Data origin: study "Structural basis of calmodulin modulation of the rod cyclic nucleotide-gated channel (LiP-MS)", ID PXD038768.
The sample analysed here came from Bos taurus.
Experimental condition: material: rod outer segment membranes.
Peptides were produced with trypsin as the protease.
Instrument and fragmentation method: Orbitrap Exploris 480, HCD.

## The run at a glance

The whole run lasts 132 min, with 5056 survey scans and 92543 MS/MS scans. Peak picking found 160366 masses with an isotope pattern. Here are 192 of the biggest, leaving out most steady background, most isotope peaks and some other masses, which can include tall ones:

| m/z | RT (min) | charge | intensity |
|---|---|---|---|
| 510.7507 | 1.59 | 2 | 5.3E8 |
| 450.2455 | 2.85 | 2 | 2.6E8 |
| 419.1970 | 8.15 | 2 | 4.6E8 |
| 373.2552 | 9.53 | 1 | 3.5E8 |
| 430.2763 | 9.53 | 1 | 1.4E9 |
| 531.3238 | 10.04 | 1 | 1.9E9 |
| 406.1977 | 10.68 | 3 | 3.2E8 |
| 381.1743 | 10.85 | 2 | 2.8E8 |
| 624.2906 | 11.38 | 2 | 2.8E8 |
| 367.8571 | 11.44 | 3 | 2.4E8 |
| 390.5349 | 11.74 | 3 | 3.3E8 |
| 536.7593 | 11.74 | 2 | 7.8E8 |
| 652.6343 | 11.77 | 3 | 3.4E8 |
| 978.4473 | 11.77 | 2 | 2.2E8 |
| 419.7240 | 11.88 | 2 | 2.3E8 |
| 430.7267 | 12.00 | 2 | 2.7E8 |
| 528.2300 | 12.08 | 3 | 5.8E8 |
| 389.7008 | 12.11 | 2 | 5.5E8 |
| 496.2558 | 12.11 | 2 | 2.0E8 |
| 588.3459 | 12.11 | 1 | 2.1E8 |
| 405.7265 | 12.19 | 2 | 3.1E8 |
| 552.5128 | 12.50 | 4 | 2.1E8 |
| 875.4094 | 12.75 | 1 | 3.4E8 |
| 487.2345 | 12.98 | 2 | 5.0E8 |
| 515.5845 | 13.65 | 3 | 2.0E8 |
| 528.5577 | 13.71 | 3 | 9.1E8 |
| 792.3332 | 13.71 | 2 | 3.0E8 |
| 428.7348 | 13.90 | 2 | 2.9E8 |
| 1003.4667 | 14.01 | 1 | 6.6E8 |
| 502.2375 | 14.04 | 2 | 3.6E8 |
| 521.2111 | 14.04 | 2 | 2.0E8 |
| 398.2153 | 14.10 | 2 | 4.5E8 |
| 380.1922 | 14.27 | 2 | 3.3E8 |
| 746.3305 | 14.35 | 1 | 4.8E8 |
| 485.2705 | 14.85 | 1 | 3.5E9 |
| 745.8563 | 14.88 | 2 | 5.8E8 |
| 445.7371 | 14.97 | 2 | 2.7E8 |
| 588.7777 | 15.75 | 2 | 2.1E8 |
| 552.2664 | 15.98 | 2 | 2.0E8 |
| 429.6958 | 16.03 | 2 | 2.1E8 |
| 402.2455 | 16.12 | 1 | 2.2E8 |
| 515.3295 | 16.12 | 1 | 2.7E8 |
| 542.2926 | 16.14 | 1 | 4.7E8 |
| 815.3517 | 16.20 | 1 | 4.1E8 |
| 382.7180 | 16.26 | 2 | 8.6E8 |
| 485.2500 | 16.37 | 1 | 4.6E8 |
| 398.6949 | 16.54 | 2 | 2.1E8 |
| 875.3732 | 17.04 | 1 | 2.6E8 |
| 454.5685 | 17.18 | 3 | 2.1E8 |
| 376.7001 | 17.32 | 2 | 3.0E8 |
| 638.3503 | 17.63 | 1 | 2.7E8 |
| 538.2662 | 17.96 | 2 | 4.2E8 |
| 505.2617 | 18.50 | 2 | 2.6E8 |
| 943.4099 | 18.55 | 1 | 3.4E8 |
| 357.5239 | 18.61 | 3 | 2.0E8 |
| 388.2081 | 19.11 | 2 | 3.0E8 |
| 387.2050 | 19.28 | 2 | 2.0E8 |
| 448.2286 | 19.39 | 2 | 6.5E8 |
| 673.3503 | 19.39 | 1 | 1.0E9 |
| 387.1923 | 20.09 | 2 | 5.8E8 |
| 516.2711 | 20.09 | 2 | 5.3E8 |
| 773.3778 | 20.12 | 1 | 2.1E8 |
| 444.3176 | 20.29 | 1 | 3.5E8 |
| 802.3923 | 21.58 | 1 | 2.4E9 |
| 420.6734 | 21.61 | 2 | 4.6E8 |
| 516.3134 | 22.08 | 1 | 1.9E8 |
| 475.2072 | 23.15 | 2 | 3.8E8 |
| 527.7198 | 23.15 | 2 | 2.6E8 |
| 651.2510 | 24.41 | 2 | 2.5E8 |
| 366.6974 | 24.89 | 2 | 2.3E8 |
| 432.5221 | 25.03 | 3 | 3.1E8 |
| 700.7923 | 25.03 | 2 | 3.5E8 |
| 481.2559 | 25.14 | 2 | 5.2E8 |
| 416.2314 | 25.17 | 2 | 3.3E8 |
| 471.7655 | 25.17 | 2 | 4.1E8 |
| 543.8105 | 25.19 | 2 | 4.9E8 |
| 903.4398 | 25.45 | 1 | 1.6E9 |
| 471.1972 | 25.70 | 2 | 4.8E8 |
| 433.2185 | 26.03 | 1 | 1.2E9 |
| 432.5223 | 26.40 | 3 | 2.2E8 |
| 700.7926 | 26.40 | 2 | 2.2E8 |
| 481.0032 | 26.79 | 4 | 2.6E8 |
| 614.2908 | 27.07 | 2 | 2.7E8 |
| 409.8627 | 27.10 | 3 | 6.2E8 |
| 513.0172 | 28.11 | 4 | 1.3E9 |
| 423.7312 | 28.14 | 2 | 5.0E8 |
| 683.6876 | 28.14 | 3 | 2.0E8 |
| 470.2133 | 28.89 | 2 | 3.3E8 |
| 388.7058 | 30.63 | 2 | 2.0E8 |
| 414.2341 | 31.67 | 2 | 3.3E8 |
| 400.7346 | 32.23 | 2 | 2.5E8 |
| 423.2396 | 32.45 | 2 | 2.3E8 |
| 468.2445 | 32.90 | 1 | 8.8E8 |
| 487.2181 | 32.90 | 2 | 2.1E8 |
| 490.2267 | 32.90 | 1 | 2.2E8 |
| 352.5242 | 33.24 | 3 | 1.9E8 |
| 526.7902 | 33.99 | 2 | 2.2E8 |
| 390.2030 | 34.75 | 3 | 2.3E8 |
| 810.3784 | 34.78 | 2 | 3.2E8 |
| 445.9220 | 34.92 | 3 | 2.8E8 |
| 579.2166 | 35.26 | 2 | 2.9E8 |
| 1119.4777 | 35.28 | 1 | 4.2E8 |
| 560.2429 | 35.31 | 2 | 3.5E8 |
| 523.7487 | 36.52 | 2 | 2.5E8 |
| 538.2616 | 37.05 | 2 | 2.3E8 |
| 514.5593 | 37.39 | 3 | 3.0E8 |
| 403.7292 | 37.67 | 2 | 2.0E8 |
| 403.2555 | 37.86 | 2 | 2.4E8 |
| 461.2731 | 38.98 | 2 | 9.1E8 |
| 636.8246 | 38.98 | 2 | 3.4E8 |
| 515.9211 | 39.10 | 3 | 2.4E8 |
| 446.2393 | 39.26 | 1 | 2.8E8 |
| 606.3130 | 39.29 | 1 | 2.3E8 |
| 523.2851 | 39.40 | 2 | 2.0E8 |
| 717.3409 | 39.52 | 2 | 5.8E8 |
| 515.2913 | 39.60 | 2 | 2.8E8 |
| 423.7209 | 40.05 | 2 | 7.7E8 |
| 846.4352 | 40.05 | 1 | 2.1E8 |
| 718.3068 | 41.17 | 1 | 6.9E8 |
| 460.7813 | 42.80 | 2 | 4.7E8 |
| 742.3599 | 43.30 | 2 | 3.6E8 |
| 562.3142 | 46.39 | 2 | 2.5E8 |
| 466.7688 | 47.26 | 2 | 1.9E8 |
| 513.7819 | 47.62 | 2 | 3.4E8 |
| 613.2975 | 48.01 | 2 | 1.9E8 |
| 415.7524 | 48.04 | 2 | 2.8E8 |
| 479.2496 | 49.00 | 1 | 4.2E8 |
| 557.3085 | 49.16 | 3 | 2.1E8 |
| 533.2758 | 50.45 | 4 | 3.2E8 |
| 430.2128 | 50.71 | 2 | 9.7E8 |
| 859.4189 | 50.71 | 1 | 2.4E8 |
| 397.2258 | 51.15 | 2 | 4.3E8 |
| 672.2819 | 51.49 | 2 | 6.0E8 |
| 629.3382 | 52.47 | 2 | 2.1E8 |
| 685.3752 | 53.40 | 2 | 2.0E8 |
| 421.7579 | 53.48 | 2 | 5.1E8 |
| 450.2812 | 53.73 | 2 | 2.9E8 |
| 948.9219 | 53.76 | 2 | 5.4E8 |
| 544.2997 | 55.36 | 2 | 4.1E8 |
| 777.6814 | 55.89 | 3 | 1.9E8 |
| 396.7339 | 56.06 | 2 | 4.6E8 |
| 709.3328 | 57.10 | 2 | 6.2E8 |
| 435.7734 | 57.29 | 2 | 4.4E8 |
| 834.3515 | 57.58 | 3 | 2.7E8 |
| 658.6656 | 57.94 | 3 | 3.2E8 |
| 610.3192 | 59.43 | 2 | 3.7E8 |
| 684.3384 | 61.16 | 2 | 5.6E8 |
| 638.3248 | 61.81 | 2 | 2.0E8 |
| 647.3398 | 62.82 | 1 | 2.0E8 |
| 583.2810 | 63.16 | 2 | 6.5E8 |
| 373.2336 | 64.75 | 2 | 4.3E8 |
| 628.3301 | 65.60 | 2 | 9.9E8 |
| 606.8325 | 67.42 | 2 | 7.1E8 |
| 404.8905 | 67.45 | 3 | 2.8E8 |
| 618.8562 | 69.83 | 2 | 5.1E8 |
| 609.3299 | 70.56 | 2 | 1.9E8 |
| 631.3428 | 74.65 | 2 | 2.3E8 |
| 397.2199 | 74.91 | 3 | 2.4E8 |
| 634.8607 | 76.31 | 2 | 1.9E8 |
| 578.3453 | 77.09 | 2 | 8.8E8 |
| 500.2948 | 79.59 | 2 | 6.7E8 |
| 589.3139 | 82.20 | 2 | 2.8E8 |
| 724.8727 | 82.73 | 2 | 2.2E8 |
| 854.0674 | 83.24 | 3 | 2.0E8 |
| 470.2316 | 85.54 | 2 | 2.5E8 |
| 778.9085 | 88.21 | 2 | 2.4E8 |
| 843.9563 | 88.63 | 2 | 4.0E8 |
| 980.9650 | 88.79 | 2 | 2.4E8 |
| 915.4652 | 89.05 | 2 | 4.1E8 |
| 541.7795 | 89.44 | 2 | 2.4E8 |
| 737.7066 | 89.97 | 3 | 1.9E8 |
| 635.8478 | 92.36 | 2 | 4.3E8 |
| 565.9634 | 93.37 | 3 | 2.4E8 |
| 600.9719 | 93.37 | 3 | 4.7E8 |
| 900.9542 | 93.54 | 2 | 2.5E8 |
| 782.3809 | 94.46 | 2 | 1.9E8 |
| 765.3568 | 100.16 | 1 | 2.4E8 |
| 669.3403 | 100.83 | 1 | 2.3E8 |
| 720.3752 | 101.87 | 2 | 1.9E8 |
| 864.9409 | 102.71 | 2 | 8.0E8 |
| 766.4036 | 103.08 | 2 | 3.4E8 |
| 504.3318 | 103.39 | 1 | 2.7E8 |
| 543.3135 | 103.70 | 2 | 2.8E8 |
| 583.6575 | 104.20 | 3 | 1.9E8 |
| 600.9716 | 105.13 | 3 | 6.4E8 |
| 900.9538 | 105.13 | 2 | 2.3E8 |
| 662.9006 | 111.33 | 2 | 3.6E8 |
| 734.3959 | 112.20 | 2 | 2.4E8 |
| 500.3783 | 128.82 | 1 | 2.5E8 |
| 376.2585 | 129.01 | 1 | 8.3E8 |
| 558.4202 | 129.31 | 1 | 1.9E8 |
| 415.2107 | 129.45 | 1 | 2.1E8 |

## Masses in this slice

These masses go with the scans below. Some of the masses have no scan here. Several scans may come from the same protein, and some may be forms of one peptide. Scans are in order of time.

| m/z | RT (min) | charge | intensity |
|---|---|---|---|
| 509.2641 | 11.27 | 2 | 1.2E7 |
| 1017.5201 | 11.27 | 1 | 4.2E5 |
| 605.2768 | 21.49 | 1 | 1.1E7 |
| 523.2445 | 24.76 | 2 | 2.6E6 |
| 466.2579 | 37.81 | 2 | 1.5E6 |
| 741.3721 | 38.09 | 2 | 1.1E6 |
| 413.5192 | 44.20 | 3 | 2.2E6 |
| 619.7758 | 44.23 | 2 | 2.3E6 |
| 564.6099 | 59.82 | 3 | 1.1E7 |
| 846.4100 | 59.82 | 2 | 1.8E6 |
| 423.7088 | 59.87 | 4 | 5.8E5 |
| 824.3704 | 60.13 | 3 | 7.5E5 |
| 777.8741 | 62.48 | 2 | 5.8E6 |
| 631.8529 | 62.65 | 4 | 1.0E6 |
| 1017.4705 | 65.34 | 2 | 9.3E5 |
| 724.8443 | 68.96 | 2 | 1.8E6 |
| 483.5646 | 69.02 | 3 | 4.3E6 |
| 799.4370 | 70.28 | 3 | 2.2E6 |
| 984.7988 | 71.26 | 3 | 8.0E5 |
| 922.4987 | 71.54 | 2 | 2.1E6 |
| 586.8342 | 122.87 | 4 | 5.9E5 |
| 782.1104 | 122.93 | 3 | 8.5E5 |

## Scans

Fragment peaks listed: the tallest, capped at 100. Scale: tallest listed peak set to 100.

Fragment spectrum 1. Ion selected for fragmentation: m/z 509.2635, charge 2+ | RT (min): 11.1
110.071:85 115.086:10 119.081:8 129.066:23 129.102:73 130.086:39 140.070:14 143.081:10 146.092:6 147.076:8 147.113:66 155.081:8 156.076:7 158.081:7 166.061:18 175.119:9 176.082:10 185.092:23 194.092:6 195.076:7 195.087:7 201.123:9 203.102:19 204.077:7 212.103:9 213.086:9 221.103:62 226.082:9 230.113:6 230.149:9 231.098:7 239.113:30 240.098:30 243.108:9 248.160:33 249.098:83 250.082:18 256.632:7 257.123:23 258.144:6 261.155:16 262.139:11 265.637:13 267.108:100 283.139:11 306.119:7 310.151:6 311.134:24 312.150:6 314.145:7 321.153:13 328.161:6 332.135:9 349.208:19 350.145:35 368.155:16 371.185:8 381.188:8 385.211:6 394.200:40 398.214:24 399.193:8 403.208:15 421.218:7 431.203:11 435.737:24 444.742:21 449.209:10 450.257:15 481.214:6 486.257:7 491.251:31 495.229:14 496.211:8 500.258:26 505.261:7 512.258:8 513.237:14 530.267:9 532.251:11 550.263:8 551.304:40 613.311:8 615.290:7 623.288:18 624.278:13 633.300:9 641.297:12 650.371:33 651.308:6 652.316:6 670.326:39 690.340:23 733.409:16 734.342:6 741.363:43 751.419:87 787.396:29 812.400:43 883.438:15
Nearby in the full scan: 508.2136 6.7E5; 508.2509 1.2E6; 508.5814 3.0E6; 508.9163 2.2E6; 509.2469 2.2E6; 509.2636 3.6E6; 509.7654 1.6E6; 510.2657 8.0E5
Assignments: 110.071 (H immonium); 129.102 (y1-H2O); 130.086 (y1-NH3); 147.113 (y1); 185.092 (TT-H2O internal); 201.123 (TV internal); 203.102 (TT internal); 230.149 (y2-H2O); 239.113 (a2); 248.160 (y2); 249.098 (b2-H2O); 267.108 (b2); 349.208 (y3); 350.145 (b3-H2O); 368.155 (b3); 435.737 (y8-H2O²⁺); 444.742 (y8²⁺); 449.209 (b4-H2O); 450.257 (y4); 500.258 (parent-H2O²⁺); 550.263 (b5-H2O); 551.304 (y5); 650.371 (y6); 651.308 (b6-H2O); 733.409 (y7-H2O); 751.419 (y7)
Leading candidate: EHTVTTTTK
Confidence: 99%
From: Major prion protein (PRNP, P10279)

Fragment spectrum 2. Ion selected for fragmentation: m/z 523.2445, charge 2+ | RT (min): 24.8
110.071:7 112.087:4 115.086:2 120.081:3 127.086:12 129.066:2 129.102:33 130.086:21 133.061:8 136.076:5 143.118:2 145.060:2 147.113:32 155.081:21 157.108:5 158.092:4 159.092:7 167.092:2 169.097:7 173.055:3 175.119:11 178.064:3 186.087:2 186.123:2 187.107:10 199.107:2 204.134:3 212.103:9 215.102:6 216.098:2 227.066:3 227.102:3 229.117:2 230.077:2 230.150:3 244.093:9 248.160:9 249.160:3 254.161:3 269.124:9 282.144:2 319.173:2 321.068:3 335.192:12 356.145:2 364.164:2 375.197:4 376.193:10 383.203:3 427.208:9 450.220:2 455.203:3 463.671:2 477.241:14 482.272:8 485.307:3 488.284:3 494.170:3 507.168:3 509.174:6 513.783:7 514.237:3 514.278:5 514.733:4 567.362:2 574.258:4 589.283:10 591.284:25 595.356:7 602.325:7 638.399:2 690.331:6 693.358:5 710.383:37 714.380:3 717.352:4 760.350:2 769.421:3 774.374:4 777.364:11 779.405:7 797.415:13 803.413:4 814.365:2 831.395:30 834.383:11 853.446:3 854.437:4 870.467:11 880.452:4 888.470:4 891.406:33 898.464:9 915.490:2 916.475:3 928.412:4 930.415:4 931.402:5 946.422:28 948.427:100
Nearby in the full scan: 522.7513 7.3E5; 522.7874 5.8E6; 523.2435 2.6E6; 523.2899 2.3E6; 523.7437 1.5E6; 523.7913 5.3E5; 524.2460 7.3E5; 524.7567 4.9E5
Assignments: 112.087 (R-NH3 immonium); 127.086 (a2); 155.081 (b2); 157.108 (y1-H2O); 158.092 (y1-NH3); 159.092 (W immonium); 175.119 (y1); 212.103 (b3); 216.098 (TGG internal); 269.124 (b4); 319.173 (y3); 376.193 (y4); 427.208 (a5); 455.203 (b5); 477.241 (y5); 514.237 (parent-H2O²⁺); 514.733 (parent-NH3²⁺); 574.258 (y6-NH3); 591.284 (y6); 777.364 (y7); 834.383 (y8); 891.406 (y9); 930.415 (y10-H2O); 931.402 (y10-NH3); 948.427 (y10)
Leading candidate: PGGGWNTGGSR
Confidence: 99%
From: Major prion protein (PRNP, P10279)
Likely also present: RPEVLDSTK (2+), giving 147.113 (y1); 248.160 (y2); 254.161 (b2); 335.192 (y3); 383.203 (b3); 450.220 (y4); 482.272 (b4); 595.356 (b5); 710.383 (b6); 797.415 (b7); 888.470 (y8); 898.464 (b8)

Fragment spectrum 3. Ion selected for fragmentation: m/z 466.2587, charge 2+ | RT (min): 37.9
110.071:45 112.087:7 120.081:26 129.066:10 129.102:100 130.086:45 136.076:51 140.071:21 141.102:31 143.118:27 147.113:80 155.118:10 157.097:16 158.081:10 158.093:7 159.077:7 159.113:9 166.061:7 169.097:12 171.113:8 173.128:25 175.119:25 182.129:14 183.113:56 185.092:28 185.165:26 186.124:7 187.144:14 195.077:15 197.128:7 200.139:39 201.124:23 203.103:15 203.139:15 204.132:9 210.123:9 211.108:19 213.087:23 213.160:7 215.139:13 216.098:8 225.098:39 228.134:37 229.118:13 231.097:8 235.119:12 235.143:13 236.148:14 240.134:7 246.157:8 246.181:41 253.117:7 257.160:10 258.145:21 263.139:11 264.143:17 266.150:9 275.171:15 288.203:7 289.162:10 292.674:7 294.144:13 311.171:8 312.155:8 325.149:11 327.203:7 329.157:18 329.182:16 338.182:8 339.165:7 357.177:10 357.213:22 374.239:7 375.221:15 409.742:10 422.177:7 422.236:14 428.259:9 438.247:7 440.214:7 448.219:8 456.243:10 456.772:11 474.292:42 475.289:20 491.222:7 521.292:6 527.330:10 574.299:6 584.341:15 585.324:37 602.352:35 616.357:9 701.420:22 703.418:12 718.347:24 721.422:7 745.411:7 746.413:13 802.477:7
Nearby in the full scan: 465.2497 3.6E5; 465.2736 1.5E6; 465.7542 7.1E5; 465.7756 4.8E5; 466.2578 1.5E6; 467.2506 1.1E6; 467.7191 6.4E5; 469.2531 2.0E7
Assignments: 129.102 (y1-H2O); 130.086 (y1-NH3); 147.113 (y1); 203.103 (a2); 213.087 (b2-H2O); 231.097 (b2); 246.181 (y2); 292.674 (y5-H2O²⁺); 311.171 (TVQ-H2O internal); 312.155 (b3-H2O); 327.203 (VQV internal); 329.182 (TVQ internal); 339.165 (QVE-H2O internal); 357.177 (QVE internal); 357.213 (y3-H2O); 375.221 (y3); 440.214 (b4-H2O); 456.243 (VQVE internal); 474.292 (y4); 584.341 (y5-H2O); 585.324 (y5-NH3); 602.352 (y5); 701.420 (y6)
Leading candidate: ETVQVEVK
Confidence: 99%
From: Protein 4.1 (EPB41, Q9N179)

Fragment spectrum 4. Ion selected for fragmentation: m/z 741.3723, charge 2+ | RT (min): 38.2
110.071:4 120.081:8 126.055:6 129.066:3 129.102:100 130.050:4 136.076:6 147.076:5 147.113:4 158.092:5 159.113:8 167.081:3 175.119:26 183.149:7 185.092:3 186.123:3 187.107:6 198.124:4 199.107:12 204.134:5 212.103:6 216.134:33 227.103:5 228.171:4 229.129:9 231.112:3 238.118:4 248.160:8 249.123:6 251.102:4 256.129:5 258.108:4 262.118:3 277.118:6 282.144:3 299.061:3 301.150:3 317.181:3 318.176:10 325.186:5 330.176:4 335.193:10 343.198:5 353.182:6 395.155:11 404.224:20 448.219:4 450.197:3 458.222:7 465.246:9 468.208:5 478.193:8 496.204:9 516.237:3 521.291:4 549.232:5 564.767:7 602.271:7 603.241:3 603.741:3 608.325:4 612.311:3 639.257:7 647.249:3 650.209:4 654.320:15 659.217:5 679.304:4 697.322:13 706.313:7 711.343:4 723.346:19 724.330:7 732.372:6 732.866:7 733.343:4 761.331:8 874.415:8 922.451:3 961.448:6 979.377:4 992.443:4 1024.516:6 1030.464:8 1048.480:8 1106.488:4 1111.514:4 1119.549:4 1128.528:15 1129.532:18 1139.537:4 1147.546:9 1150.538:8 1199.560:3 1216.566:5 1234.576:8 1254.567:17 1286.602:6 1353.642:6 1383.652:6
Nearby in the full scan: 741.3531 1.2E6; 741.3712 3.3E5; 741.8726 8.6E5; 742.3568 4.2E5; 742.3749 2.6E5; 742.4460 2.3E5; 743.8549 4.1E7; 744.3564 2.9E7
Assignments: -
Leading candidate: unassigned

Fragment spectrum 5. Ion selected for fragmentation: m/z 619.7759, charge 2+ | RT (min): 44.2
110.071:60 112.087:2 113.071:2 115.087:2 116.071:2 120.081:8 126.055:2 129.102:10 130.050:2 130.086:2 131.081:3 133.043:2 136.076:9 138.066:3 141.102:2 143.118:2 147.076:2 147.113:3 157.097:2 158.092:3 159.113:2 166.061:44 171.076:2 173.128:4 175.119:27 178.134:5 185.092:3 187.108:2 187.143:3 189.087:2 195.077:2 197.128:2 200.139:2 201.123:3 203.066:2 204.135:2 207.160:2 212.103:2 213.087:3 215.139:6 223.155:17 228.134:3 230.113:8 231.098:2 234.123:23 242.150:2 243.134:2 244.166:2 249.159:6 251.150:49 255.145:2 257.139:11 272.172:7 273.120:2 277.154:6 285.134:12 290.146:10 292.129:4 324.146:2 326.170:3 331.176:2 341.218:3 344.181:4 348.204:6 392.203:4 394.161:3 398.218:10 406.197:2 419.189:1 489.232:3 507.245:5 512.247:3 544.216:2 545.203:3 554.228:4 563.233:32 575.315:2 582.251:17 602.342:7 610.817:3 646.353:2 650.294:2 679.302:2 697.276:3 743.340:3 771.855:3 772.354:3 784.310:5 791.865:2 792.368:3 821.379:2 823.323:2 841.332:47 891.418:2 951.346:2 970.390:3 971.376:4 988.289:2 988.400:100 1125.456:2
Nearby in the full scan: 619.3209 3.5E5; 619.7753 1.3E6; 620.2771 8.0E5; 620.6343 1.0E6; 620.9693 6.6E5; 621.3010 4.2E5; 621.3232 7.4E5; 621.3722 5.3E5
Assignments: 110.071 (H immonium); 112.087 (R-NH3 immonium); 120.081 (F immonium); 136.076 (Y immonium); 158.092 (y1-NH3); 175.119 (y1); 203.066 (SD internal); 223.155 (a2); 251.150 (b2); 257.139 (HF-CO internal); 273.120 (y2-NH3); 285.134 (HF internal); 290.146 (y2); 292.129 (FGS internal); 398.218 (b3); 419.189 (y3); 554.228 (y9-H2O²⁺); 563.233 (y9²⁺); 582.251 (y4); 697.276 (y5); 784.310 (y6); 823.323 (y7-H2O); 841.332 (y7); 970.390 (y8-H2O); 971.376 (y8-NH3); 988.400 (y8); 1125.456 (y9)
Leading candidate: IHFGSDYEDR
Confidence: 99%
From: Major prion protein (PRNP, P10279)

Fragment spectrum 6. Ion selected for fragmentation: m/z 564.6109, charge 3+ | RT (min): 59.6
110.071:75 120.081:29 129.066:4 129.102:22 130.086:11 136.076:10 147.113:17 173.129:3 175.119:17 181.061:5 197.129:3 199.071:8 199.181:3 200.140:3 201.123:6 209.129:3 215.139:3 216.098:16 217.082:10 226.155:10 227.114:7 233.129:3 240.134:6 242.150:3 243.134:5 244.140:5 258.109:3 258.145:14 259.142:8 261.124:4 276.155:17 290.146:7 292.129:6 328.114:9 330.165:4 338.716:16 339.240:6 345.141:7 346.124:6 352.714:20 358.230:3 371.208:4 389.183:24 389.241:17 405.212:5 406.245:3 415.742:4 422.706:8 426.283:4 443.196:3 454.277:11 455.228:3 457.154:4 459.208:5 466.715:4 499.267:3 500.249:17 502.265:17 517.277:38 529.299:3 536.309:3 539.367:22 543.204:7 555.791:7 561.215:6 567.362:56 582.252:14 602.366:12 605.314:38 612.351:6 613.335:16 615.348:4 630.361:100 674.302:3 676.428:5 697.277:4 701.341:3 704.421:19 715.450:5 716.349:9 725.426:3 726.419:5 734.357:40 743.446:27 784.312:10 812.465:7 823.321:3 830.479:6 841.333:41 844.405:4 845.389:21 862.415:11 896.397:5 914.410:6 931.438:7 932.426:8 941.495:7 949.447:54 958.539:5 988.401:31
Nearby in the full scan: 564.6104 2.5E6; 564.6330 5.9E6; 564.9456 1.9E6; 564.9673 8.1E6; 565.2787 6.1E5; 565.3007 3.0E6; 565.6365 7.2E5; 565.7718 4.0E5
Against scan 5, this peptide measures about 453.27 Da heavier. The peaks in common include that scan's y1, y2, y4, y5, y6, y7 and y8. Shifted by that mass: that scan's b2 to 704.421 (b6 here).
Assignments: 110.071 (H immonium); 120.081 (F immonium); 136.076 (Y immonium); 175.119 (y1); 227.114 (b2-NH3); 244.140 (b2); 290.146 (y2); 292.129 (FGS internal); 352.714 (b6²⁺); 426.283 (a4); 454.277 (b4); 539.367 (a5); 555.791 (b10²⁺); 567.362 (b5); 582.252 (y4); 676.428 (a6); 697.277 (y5); 704.421 (b6); 784.312 (y6); 823.321 (y7-H2O); 841.333 (y7); 988.401 (y8)
Leading candidate: SRPLIHFGSDYEDR
Confidence: 99%
From: Major prion protein (PRNP, P10279)

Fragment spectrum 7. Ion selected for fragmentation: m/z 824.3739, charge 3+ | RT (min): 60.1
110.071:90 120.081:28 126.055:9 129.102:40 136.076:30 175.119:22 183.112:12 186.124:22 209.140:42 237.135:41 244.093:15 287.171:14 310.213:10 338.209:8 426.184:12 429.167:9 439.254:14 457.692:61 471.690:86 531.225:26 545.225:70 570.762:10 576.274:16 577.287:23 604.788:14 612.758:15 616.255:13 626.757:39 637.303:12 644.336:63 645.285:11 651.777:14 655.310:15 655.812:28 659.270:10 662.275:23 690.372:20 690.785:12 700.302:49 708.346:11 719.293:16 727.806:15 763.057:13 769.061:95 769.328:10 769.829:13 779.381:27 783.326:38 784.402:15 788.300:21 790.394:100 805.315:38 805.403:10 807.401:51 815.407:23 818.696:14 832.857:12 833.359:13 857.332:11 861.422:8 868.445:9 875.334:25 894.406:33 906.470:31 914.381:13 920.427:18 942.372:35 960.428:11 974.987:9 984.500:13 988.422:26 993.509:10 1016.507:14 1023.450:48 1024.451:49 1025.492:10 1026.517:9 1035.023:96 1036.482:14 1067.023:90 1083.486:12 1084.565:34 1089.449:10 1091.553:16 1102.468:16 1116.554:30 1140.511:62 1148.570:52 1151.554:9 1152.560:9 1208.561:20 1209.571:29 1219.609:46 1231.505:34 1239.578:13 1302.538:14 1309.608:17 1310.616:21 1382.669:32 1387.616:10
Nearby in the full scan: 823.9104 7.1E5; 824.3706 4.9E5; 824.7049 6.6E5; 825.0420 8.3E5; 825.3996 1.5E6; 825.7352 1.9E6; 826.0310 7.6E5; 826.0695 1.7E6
Assignments: 110.071 (H immonium); 120.081 (F immonium); 136.076 (Y immonium); 175.119 (y1); 471.690 (b7²⁺); 545.225 (b8²⁺); 626.757 (b9²⁺); 644.336 (y6); 645.285 (b5); 662.275 (b10²⁺); 690.785 (b11²⁺); 719.293 (b12²⁺); 783.326 (b13²⁺); 805.315 (b6); 807.401 (y7); 818.696 (parent-NH3³⁺); 832.857 (b14²⁺); 833.359 (b14²⁺ isotope); 906.470 (y8); 914.381 (a7); 942.372 (b7); 1089.449 (b8); 1091.553 (y10); 1148.570 (y11); 1219.609 (y12); 1382.669 (y13)
Leading candidate: TREEEC(+57.02)HFYAGGQVYPGEVSR
Confidence: 99%
From: Peroxiredoxin-4 (PRDX4, Q9BGI2)

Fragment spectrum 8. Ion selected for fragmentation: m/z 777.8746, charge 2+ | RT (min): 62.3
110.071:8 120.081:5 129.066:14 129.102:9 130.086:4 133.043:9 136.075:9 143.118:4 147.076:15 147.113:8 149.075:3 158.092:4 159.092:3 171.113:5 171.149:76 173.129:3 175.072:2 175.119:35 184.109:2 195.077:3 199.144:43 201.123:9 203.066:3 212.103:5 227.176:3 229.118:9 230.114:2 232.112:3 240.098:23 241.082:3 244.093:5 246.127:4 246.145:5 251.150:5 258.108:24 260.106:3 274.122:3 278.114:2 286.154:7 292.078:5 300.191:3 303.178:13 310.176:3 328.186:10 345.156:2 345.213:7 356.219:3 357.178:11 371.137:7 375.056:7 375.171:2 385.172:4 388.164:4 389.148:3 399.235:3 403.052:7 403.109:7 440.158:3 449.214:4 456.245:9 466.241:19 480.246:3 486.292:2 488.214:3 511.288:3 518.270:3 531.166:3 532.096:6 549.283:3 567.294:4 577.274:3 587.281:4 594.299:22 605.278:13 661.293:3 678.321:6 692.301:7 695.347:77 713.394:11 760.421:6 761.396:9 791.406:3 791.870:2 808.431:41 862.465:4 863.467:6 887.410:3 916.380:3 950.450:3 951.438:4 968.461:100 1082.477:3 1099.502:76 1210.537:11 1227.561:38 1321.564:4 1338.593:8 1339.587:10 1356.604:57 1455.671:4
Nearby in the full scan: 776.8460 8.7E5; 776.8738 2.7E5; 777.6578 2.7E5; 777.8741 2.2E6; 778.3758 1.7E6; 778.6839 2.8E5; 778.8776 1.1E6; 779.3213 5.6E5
Assignments: 133.043 (C(cam) immonium); 136.075 (Y immonium); 158.092 (y1-NH3); 171.149 (a2); 175.119 (y1); 199.144 (b2); 201.123 (VE-CO internal); 212.103 (TQ-H2O internal); 229.118 (VE internal); 230.114 (TQ internal); 232.112 (QM-CO internal); 240.098 (EQ-H2O internal); 246.127 (C(+57.02)I-CO internal); 258.108 (EQ internal); 260.106 (QM internal); 274.122 (C(+57.02)I internal); 286.154 (y2-NH3); 292.078 (MC(+57.02) internal); 300.191 (a3); 303.178 (y2); 310.176 (b3-H2O); 328.186 (b3); 357.178 (VEQ internal); 371.137 (EQM-H2O internal); 375.171 (C(+57.02)IT internal); 389.148 (EQM internal); 449.214 (y3-NH3); 456.245 (b4); 466.241 (y3); 488.214 (VEQM internal); 577.274 (y4-NH3); 587.281 (b5); 594.299 (y4); 605.278 (y9-H2O²⁺); 678.321 (y5-NH3); 695.347 (y5); 791.406 (y6-NH3); 808.431 (y6); 950.450 (y7-H2O); 951.438 (y7-NH3); 968.461 (y7); 1082.477 (y8-NH3); 1099.502 (y8); 1210.537 (y9-NH3); 1227.561 (y9); 1338.593 (y10-H2O); 1339.587 (y10-NH3); 1356.604 (y10); 1455.671 (y11)
Leading candidate: VVEQMC(+57.02)ITQYQR
Confidence: 99%
From: Major prion protein (PRNP, P10279)

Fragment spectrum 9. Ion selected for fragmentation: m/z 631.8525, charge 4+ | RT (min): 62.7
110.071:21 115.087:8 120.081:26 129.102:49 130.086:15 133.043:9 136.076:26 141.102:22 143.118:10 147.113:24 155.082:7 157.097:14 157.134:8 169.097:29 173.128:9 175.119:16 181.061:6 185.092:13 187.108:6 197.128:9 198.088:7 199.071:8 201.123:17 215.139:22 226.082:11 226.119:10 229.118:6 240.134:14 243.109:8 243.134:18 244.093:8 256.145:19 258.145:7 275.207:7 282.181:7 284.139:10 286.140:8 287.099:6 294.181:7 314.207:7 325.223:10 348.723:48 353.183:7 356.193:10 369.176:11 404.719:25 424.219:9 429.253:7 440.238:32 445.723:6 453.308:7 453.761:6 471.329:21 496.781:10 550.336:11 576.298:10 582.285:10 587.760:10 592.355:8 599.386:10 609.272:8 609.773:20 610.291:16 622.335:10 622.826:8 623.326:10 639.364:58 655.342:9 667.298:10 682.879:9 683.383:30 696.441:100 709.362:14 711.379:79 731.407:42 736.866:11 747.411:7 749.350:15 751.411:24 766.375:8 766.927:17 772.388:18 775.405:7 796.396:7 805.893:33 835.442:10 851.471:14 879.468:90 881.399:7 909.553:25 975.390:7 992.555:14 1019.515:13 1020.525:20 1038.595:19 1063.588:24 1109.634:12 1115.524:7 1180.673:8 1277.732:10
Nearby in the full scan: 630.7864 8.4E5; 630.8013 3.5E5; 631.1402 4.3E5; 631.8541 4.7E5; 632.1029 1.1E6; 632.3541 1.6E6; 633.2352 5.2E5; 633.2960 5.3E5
Assignments: 129.102 (y1-H2O); 130.086 (y1-NH3); 141.102 (AP-CO internal); 147.113 (y1); 155.082 (PG internal); 157.097 (GV internal); 169.097 (AP internal); 185.092 (PS internal); 197.128 (VP internal); 226.082 (EGG-H2O internal); 226.119 (PGA internal); 240.134 (APA internal); 244.093 (EGG internal); 275.207 (y2); 282.181 (PAI internal); 286.140 (PTS internal); 325.223 (PVK internal); 348.723 (y7²⁺); 353.183 (APSP internal); 356.193 (b7²⁺); 369.176 (PAAE internal); 404.719 (b8²⁺); 424.219 (PSPAA internal); 440.238 (b9²⁺); 471.329 (y4); 496.781 (b10²⁺); 550.336 (PGAPVK internal); 599.386 (y6); 622.335 (b6-H2O); 639.364 (y14²⁺); 682.879 (y15²⁺); 683.383 (a7); 696.441 (y7); 711.379 (b7); 731.407 (y16²⁺); 766.927 (y17²⁺); 851.471 (a9); 879.468 (b9); 909.553 (y10); 992.555 (b10); 1038.595 (y11); 1063.588 (b11); 1109.634 (y12); 1180.673 (y13); 1277.732 (y14)
Leading candidate: TPRPTSAPAIAPSPAAEGGVPGAPVKK
Confidence: 99%
From: Protein 4.1 (EPB41, Q9N179)

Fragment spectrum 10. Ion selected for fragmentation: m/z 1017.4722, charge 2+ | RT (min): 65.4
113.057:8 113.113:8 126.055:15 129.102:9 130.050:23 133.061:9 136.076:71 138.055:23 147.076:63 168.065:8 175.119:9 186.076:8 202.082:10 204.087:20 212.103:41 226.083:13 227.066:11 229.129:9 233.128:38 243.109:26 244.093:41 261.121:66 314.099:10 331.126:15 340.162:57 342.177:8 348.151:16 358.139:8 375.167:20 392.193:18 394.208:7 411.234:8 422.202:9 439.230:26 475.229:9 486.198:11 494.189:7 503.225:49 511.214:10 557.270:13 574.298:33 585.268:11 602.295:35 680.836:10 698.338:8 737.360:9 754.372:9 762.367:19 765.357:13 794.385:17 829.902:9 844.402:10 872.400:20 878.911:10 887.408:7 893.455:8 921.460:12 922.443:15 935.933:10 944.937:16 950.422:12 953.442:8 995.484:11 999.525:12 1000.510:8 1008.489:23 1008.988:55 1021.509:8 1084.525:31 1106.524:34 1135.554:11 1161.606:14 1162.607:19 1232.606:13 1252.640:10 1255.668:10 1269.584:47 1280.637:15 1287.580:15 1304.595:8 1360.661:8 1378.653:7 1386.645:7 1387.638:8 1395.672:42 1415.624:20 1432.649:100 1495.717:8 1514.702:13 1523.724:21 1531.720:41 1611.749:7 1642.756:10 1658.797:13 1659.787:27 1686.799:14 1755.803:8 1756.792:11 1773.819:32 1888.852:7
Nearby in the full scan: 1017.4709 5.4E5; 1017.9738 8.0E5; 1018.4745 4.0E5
Assignments: 130.050 (y1-NH3); 136.076 (Y immonium); 147.076 (y1); 202.082 (SN internal); 212.103 (PN internal); 233.128 (a2); 243.109 (b2-H2O); 244.093 (y2-NH3); 261.121 (b2); 331.126 (y3-NH3); 340.162 (PNQ internal); 342.177 (NQV internal); 348.151 (y3); 358.139 (b3-NH3); 375.167 (b3); 439.230 (PNQV internal); 475.229 (a4); 486.198 (b4-NH3); 494.189 (y4-NH3); 503.225 (b4); 511.214 (y4); 574.298 (a5); 585.268 (b5-NH3); 602.295 (b5); 698.338 (b11²⁺); 737.360 (a6); 762.367 (b12²⁺); 765.357 (b6); 878.911 (b14-NH3²⁺); 887.408 (b14²⁺); 935.933 (y15²⁺); 950.422 (y8); 1084.525 (b8); 1106.524 (y9); 1252.640 (a10); 1269.584 (y10); 1280.637 (b10); 1378.653 (b11-NH3); 1395.672 (b11); 1415.624 (y11-NH3); 1432.649 (y11); 1514.702 (y12-NH3); 1523.724 (b12); 1531.720 (y12); 1642.756 (y13-NH3); 1658.797 (a13); 1659.787 (y13); 1686.799 (b13); 1755.803 (b14-H2O); 1756.792 (b14-NH3); 1773.819 (b14)
Leading candidate: YPNQVYYRPVDQYSNQ
Confidence: 99%
From: Major prion protein (PRNP, P10279)

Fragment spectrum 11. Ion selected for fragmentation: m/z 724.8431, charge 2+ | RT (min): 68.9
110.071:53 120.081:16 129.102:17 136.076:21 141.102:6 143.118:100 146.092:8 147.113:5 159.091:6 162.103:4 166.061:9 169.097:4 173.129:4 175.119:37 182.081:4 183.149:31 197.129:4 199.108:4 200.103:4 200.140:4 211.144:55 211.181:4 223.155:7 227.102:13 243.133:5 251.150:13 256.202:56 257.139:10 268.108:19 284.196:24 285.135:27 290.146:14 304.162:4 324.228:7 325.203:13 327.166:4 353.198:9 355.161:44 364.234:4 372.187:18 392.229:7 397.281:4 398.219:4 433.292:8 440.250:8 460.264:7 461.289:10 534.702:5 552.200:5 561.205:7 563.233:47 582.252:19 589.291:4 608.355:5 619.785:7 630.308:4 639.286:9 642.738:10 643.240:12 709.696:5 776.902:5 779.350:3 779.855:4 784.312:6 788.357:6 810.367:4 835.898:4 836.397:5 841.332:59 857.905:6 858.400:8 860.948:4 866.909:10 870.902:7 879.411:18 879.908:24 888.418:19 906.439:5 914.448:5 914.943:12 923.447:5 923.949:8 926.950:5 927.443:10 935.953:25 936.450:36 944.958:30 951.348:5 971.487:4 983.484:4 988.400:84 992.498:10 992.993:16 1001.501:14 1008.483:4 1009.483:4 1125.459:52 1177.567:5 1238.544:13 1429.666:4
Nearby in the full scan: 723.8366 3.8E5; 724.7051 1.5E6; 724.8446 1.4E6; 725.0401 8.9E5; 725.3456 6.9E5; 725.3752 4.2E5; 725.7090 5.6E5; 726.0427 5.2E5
Against scan 5, the neutral mass is about 210.13 Da heavier. Recurring here: scan 5's y1, y2, y4, y6, y7, y8, y9 and y9²⁺. Moved by the same mass: that scan's b2 to 461.289 (b4 here), b3 to 608.355 (b5 here).
Assignments: 110.071 (H immonium); 120.081 (F immonium); 136.076 (Y immonium); 175.119 (y1); 183.149 (a2); 211.144 (b2); 290.146 (y2); 324.228 (b3); 364.234 (LIH internal); 398.219 (IHF internal); 433.292 (a4); 461.289 (b4); 563.233 (y9²⁺); 582.252 (y4); 608.355 (b5); 784.312 (y6); 841.332 (y7); 988.400 (y8); 1125.459 (y9); 1238.544 (y10)
Leading candidate: PLIHFGSDYEDR
Confidence: 99%
From: Major prion protein (PRNP, P10279)

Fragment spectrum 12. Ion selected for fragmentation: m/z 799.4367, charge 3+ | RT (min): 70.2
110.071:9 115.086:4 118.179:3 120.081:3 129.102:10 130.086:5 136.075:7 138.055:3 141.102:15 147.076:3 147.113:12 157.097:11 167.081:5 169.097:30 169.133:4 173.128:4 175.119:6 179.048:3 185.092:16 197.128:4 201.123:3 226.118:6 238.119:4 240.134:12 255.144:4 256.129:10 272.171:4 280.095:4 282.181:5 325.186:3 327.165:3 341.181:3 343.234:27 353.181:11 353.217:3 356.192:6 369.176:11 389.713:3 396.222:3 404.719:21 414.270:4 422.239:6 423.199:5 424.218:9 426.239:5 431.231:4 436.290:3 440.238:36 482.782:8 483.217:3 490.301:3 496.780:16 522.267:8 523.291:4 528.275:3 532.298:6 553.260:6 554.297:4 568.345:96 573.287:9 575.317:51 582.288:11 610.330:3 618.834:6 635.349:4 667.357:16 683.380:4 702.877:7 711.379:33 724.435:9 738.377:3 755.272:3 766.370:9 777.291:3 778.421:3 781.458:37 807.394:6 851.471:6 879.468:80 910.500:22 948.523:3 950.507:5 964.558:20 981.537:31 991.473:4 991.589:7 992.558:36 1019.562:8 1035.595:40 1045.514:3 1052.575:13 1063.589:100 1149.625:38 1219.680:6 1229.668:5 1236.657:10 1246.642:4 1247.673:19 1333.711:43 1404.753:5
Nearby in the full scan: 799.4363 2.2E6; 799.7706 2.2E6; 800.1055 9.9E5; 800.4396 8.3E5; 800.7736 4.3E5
Against scan 9, the neutral mass is about 128.09 Da lighter. The peaks in common include that scan's b7²⁺, b8²⁺, b9, b9²⁺, b10, b10²⁺, b11 and y1. Shifted by that mass: that scan's y4 to 343.234 (y3 here), y7 to 568.345 (y6 here), y10 to 781.458 (y9 here), y11 to 910.500 (y10 here), y12 to 981.537 (y11 here).
Assignments: 129.102 (y1-H2O); 130.086 (y1-NH3); 141.102 (AP-CO internal); 147.113 (y1); 157.097 (GV internal); 167.081 (PS-H2O internal); 169.097 (AP internal); 169.133 (VP-CO internal); 185.092 (PS internal); 197.128 (VP internal); 226.118 (PGA internal); 238.119 (SAP-H2O internal); 240.134 (APA internal); 256.129 (SAP internal); 282.181 (PAI internal); 325.186 (VPGA internal); 327.165 (SAPA internal); 343.234 (y3); 353.181 (APSP internal); 353.217 (APAI internal); 356.192 (b7²⁺); 369.176 (PAAE internal); 404.719 (b8²⁺); 414.270 (y4); 422.239 (PGAPV internal); 424.218 (PSPAA internal); 431.231 (b9-H2O²⁺); 440.238 (b9²⁺); 483.217 (PAAEGG internal); 496.780 (b10²⁺); 523.291 (b11-H2O²⁺); 532.298 (b11²⁺); 553.260 (PSPAAE internal); 568.345 (y6); 575.317 (y13²⁺); 610.330 (PRPTSA internal); 618.834 (y14²⁺); 667.357 (y15²⁺); 683.380 (a7); 702.877 (y16²⁺); 711.379 (b7); 724.435 (y8); 781.458 (y9); 851.471 (a9); 879.468 (b9); 910.500 (y10); 964.558 (a10); 981.537 (y11); 992.558 (b10); 1035.595 (a11); 1052.575 (y12); 1063.589 (b11); 1149.625 (y13); 1219.680 (a13); 1229.668 (b13-H2O); 1236.657 (y14); 1247.673 (b13); 1333.711 (y15); 1404.753 (y16)
Leading candidate: TPRPTSAPAIAPSPAAEGGVPGAPVK
Confidence: 99%
From: Protein 4.1 (EPB41, Q9N179)

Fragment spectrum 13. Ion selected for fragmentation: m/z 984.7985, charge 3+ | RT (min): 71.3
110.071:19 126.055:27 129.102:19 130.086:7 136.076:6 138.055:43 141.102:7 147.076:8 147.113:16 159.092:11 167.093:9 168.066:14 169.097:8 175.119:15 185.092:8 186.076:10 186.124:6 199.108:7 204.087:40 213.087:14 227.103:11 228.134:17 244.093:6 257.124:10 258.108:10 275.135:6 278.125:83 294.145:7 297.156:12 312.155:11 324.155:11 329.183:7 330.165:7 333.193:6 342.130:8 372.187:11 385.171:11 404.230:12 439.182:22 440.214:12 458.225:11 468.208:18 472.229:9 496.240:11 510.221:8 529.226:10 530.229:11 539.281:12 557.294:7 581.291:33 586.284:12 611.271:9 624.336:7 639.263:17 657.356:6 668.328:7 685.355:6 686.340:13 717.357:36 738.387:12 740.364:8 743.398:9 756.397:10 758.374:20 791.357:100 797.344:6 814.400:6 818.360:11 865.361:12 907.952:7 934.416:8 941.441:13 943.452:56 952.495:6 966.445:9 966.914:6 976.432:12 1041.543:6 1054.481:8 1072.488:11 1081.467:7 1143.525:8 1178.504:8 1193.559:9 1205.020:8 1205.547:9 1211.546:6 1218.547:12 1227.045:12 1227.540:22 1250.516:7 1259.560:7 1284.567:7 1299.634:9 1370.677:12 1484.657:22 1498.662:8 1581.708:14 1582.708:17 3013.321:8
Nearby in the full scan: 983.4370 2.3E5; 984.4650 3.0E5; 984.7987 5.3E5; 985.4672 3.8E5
Assignments: 129.102 (y1-H2O); 130.086 (y1-NH3); 147.113 (y1); 159.092 (W immonium); 213.087 (b2-H2O); 312.155 (b3-H2O); 324.155 (PPE internal); 329.183 (TVQ internal); 330.165 (b3); 333.193 (y2); 342.130 (PED internal); 385.171 (PSEA internal); 404.230 (y3); 439.182 (PPED internal); 440.214 (b4-H2O); 458.225 (b4); 472.229 (y8²⁺); 510.221 (PPEDA internal); 539.281 (b5-H2O); 557.294 (b5); 611.271 (PEPSEA internal); 639.263 (PPEDAE internal); 668.328 (b6-H2O); 686.340 (b6); 717.357 (y6); 791.357 (y14²⁺); 818.360 (y15-NH3²⁺); 943.452 (y8); 1054.481 (y9-H2O); 1072.488 (y9); 1143.525 (y10); 1299.634 (b11); 1370.677 (b12); 1484.657 (y13); 1581.708 (y14); 1582.708 (y14 isotope)
Leading candidate: ETVQVEVKQEEAPPEDAEPEPSEAWK with an M+1 precursor
Confidence: 99%
From: Protein 4.1 (EPB41, Q9N179)

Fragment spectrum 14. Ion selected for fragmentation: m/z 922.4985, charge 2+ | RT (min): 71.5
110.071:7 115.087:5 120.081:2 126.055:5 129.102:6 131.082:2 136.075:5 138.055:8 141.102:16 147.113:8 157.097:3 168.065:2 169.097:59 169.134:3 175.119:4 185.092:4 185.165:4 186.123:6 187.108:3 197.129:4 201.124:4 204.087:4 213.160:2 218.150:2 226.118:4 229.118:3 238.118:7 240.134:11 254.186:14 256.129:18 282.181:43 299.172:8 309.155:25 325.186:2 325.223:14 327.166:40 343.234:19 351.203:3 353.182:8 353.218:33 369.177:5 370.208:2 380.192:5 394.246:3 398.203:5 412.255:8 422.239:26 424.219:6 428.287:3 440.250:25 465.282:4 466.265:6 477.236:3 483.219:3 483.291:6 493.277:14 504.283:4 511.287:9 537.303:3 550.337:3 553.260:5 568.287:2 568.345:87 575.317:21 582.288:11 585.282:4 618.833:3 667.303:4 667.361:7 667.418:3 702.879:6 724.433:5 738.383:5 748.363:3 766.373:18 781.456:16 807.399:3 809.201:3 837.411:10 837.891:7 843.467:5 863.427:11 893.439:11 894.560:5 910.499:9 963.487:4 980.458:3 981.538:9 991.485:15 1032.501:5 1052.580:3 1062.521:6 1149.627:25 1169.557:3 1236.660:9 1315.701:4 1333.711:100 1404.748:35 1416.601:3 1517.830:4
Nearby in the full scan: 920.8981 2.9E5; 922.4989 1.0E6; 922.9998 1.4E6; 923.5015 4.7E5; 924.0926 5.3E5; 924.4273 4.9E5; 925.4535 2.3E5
Compared with scan 12, the neutral mass is about 552.31 Da lighter. Shared peaks include that scan's y13, y13²⁺, y14, y14²⁺, y15, y15²⁺, y16 and y16²⁺. Moved by the same mass: that scan's b9 to 327.166 (b4 here), b10 to 440.250 (b5 here), b11 to 511.287 (b6 here).
Assignments: 129.102 (y1-H2O); 131.082 (a2); 141.102 (AP-CO internal); 147.113 (y1); 157.097 (GV internal); 169.097 (AP internal); 169.134 (VP-CO internal); 185.092 (PS internal); 197.129 (VP internal); 226.118 (PGA internal); 238.118 (b3-H2O); 240.134 (APA internal); 256.129 (b3); 282.181 (PAI internal); 299.172 (a4); 309.155 (b4-H2O); 325.186 (VPGA internal); 325.223 (y3-H2O); 327.166 (b4); 343.234 (y3); 353.182 (APSP internal); 353.218 (APAI internal); 369.177 (PAAE internal); 412.255 (a5); 422.239 (b5-H2O); 424.219 (PSPAA internal); 440.250 (b5); 483.219 (PAAEGG internal); 483.291 (a6); 493.277 (b6-H2O); 511.287 (b6); 537.303 (PAIAPS internal); 553.260 (PSPAAE internal); 568.345 (y6); 575.317 (y13²⁺); 618.833 (y14²⁺); 667.361 (y15²⁺); 667.418 (y7); 702.879 (y16²⁺); 724.433 (y8); 781.456 (y9); 843.467 (y19²⁺); 910.499 (y10); 981.538 (y11); 1052.580 (y12); 1149.627 (y13); 1236.660 (y14); 1315.701 (y15-H2O); 1333.711 (y15); 1404.748 (y16); 1517.830 (y17)
Leading candidate: SAPAIAPSPAAEGGVPGAPVK
Confidence: 99%
From: Protein 4.1 (EPB41, Q9N179)

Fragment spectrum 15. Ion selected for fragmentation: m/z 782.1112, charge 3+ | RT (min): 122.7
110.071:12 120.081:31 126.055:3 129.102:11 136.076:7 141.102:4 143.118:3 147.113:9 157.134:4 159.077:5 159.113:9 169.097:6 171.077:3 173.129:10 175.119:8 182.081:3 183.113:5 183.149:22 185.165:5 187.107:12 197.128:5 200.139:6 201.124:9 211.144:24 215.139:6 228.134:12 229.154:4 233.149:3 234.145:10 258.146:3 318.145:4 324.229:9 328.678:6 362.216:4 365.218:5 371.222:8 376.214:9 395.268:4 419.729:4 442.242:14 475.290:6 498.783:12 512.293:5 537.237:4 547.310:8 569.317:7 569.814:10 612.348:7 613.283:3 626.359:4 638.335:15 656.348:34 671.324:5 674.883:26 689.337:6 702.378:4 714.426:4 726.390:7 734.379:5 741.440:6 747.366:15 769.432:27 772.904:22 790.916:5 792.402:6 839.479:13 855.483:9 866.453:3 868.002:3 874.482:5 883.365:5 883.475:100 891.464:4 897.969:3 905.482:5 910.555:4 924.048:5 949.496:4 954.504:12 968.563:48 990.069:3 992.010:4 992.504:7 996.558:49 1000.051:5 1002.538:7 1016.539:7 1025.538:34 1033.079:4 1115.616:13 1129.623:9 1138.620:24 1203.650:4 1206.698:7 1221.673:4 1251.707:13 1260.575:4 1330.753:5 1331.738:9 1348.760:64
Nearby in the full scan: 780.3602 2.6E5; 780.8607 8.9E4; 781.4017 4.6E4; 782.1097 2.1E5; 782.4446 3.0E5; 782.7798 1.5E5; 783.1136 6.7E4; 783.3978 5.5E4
Assignments: 110.071 (H immonium); 129.102 (y1-H2O); 147.113 (y1); 173.129 (SI-CO internal); 183.113 (SI-H2O internal); 183.149 (IP-CO internal); 200.139 (IN-CO internal); 201.124 (SI internal); 211.144 (IP internal); 228.134 (IN internal); 234.145 (y2); 258.146 (LGS internal); 324.229 (IPL internal); 328.678 (b7²⁺); 376.214 (b8-H2O²⁺); 395.268 (PLLA internal); 442.242 (b9²⁺); 475.290 (y4); 498.783 (b10²⁺); 512.293 (b5); 547.310 (b11²⁺); 569.317 (b6); 569.814 (y10²⁺); 612.348 (y5); 626.359 (y11²⁺); 638.335 (b7-H2O); 656.348 (b7); 674.883 (y12²⁺); 726.390 (y6); 741.440 (a8); 769.432 (b8); 839.479 (y7); 855.483 (a9); 866.453 (b9-NH3); 883.475 (b9); 954.504 (y8); 968.563 (a10); 996.558 (b10); 1025.538 (y9); 1138.620 (y10); 1206.698 (b12); 1251.707 (y11); 1330.753 (y12-H2O); 1331.738 (y12-NH3); 1348.760 (y12)
Leading candidate: RQGGLGSINIPLLADLNHQISK
Confidence: 99%
From: Peroxiredoxin-4 (PRDX4, Q9BGI2)

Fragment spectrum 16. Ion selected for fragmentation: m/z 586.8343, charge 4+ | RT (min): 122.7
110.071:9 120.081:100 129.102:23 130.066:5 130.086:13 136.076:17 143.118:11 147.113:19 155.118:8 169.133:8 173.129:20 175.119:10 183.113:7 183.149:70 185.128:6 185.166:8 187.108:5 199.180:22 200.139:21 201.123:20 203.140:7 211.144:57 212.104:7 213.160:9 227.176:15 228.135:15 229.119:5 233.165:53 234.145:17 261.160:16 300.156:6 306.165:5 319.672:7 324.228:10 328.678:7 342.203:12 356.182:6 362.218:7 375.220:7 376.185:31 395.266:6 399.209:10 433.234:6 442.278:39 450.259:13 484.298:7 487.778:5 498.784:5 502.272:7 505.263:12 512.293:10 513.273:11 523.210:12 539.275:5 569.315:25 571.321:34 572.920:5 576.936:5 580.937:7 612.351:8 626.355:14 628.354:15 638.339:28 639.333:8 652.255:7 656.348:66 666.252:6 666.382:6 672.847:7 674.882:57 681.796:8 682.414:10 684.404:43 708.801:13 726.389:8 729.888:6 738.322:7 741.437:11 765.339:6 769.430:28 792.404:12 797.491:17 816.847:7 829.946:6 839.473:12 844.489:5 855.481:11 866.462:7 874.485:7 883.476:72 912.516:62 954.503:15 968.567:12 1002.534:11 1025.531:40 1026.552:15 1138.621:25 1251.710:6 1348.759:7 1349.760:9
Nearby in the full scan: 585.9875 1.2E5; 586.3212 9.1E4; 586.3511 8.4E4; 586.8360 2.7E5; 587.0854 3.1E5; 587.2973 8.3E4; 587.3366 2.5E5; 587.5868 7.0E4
Same neutral mass as scan 15, in a different charge state and at about the same time. Shared peaks include scan 15's y7, y8, y9, y10, y11, y11²⁺, y12 and y12²⁺.
Assignments: 110.071 (H immonium); 129.102 (y1-H2O); 130.086 (y1-NH3); 147.113 (y1); 228.135 (GGL internal); 234.145 (y2); 300.156 (LAD internal); 319.672 (b7-H2O²⁺); 324.228 (IPL internal); 328.678 (b7²⁺); 395.266 (PLLA internal); 399.209 (b4); 433.234 (b9-H2O²⁺); 450.259 (y12³⁺); 484.298 (a5); 498.784 (b10²⁺); 512.293 (b5); 513.273 (y9²⁺); 569.315 (b6); 612.351 (y5); 626.355 (y11²⁺); 628.354 (a7); 638.339 (b7-H2O); 656.348 (b7); 674.882 (y12²⁺); 726.389 (y6); 741.437 (a8); 769.430 (b8); 839.473 (y7); 855.481 (a9); 883.476 (b9); 954.503 (y8); 1025.531 (y9); 1138.621 (y10); 1251.710 (y11); 1348.759 (y12); 1349.760 (y12 isotope)
Leading candidate: RQGGLGSINIPLLADLNHQISK
Confidence: 99%
From: Peroxiredoxin-4 (PRDX4, Q9BGI2)

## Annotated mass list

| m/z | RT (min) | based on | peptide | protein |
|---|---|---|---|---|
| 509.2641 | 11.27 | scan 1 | EHTVTTTTK | PRNP |
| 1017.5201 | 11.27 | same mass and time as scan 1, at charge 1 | EHTVTTTTK | PRNP |
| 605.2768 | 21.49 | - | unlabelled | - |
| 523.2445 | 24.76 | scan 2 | PGGGWNTGGSR | PRNP |
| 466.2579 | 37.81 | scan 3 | ETVQVEVK | EPB41 |
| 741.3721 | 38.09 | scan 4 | unlabelled | - |
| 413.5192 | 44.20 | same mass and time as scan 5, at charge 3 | IHFGSDYEDR | PRNP |
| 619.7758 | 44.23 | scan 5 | IHFGSDYEDR | PRNP |
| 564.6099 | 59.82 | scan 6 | SRPLIHFGSDYEDR | PRNP |
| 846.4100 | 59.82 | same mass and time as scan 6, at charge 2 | SRPLIHFGSDYEDR | PRNP |
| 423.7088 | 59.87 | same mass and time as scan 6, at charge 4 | SRPLIHFGSDYEDR | PRNP |
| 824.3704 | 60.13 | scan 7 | TREEEC(+57.02)HFYAGGQVYPGEVSR | PRDX4 |
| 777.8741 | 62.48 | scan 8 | VVEQMC(+57.02)ITQYQR | PRNP |
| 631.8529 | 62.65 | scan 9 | TPRPTSAPAIAPSPAAEGGVPGAPVKK | EPB41 |
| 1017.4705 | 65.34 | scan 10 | YPNQVYYRPVDQYSNQ | PRNP |
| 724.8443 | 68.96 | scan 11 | PLIHFGSDYEDR | PRNP |
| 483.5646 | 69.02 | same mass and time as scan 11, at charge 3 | PLIHFGSDYEDR | PRNP |
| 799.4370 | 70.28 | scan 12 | TPRPTSAPAIAPSPAAEGGVPGAPVK | EPB41 |
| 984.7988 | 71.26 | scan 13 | ETVQVEVKQEEAPPEDAEPEPSEAWK with an M+1 precursor | EPB41 |
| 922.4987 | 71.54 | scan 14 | SAPAIAPSPAAEGGVPGAPVK | EPB41 |
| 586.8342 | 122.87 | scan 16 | RQGGLGSINIPLLADLNHQISK | PRDX4 |
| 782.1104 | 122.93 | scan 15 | RQGGLGSINIPLLADLNHQISK | PRDX4 |

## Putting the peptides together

- Scans 1, 2, 5, 6, 8, 10 and 11: 7 peptides of Major prion protein (PRNP, P10279). These scans cover residues 30-40, 146-159, 168-183, 197-205 and 220-231 of its 264 residues.
- Scans 3, 9, 12, 13 and 14: 5 peptides of Protein 4.1 (EPB41, Q9N179). These scans cover residues 346-372 and 376-401 of its 617 residues.
- Scans 7, 15 and 16: 2 peptides of Peroxiredoxin-4 (PRDX4, Q9BGI2). These scans cover residues 49-69 and 168-189 of its 274 residues.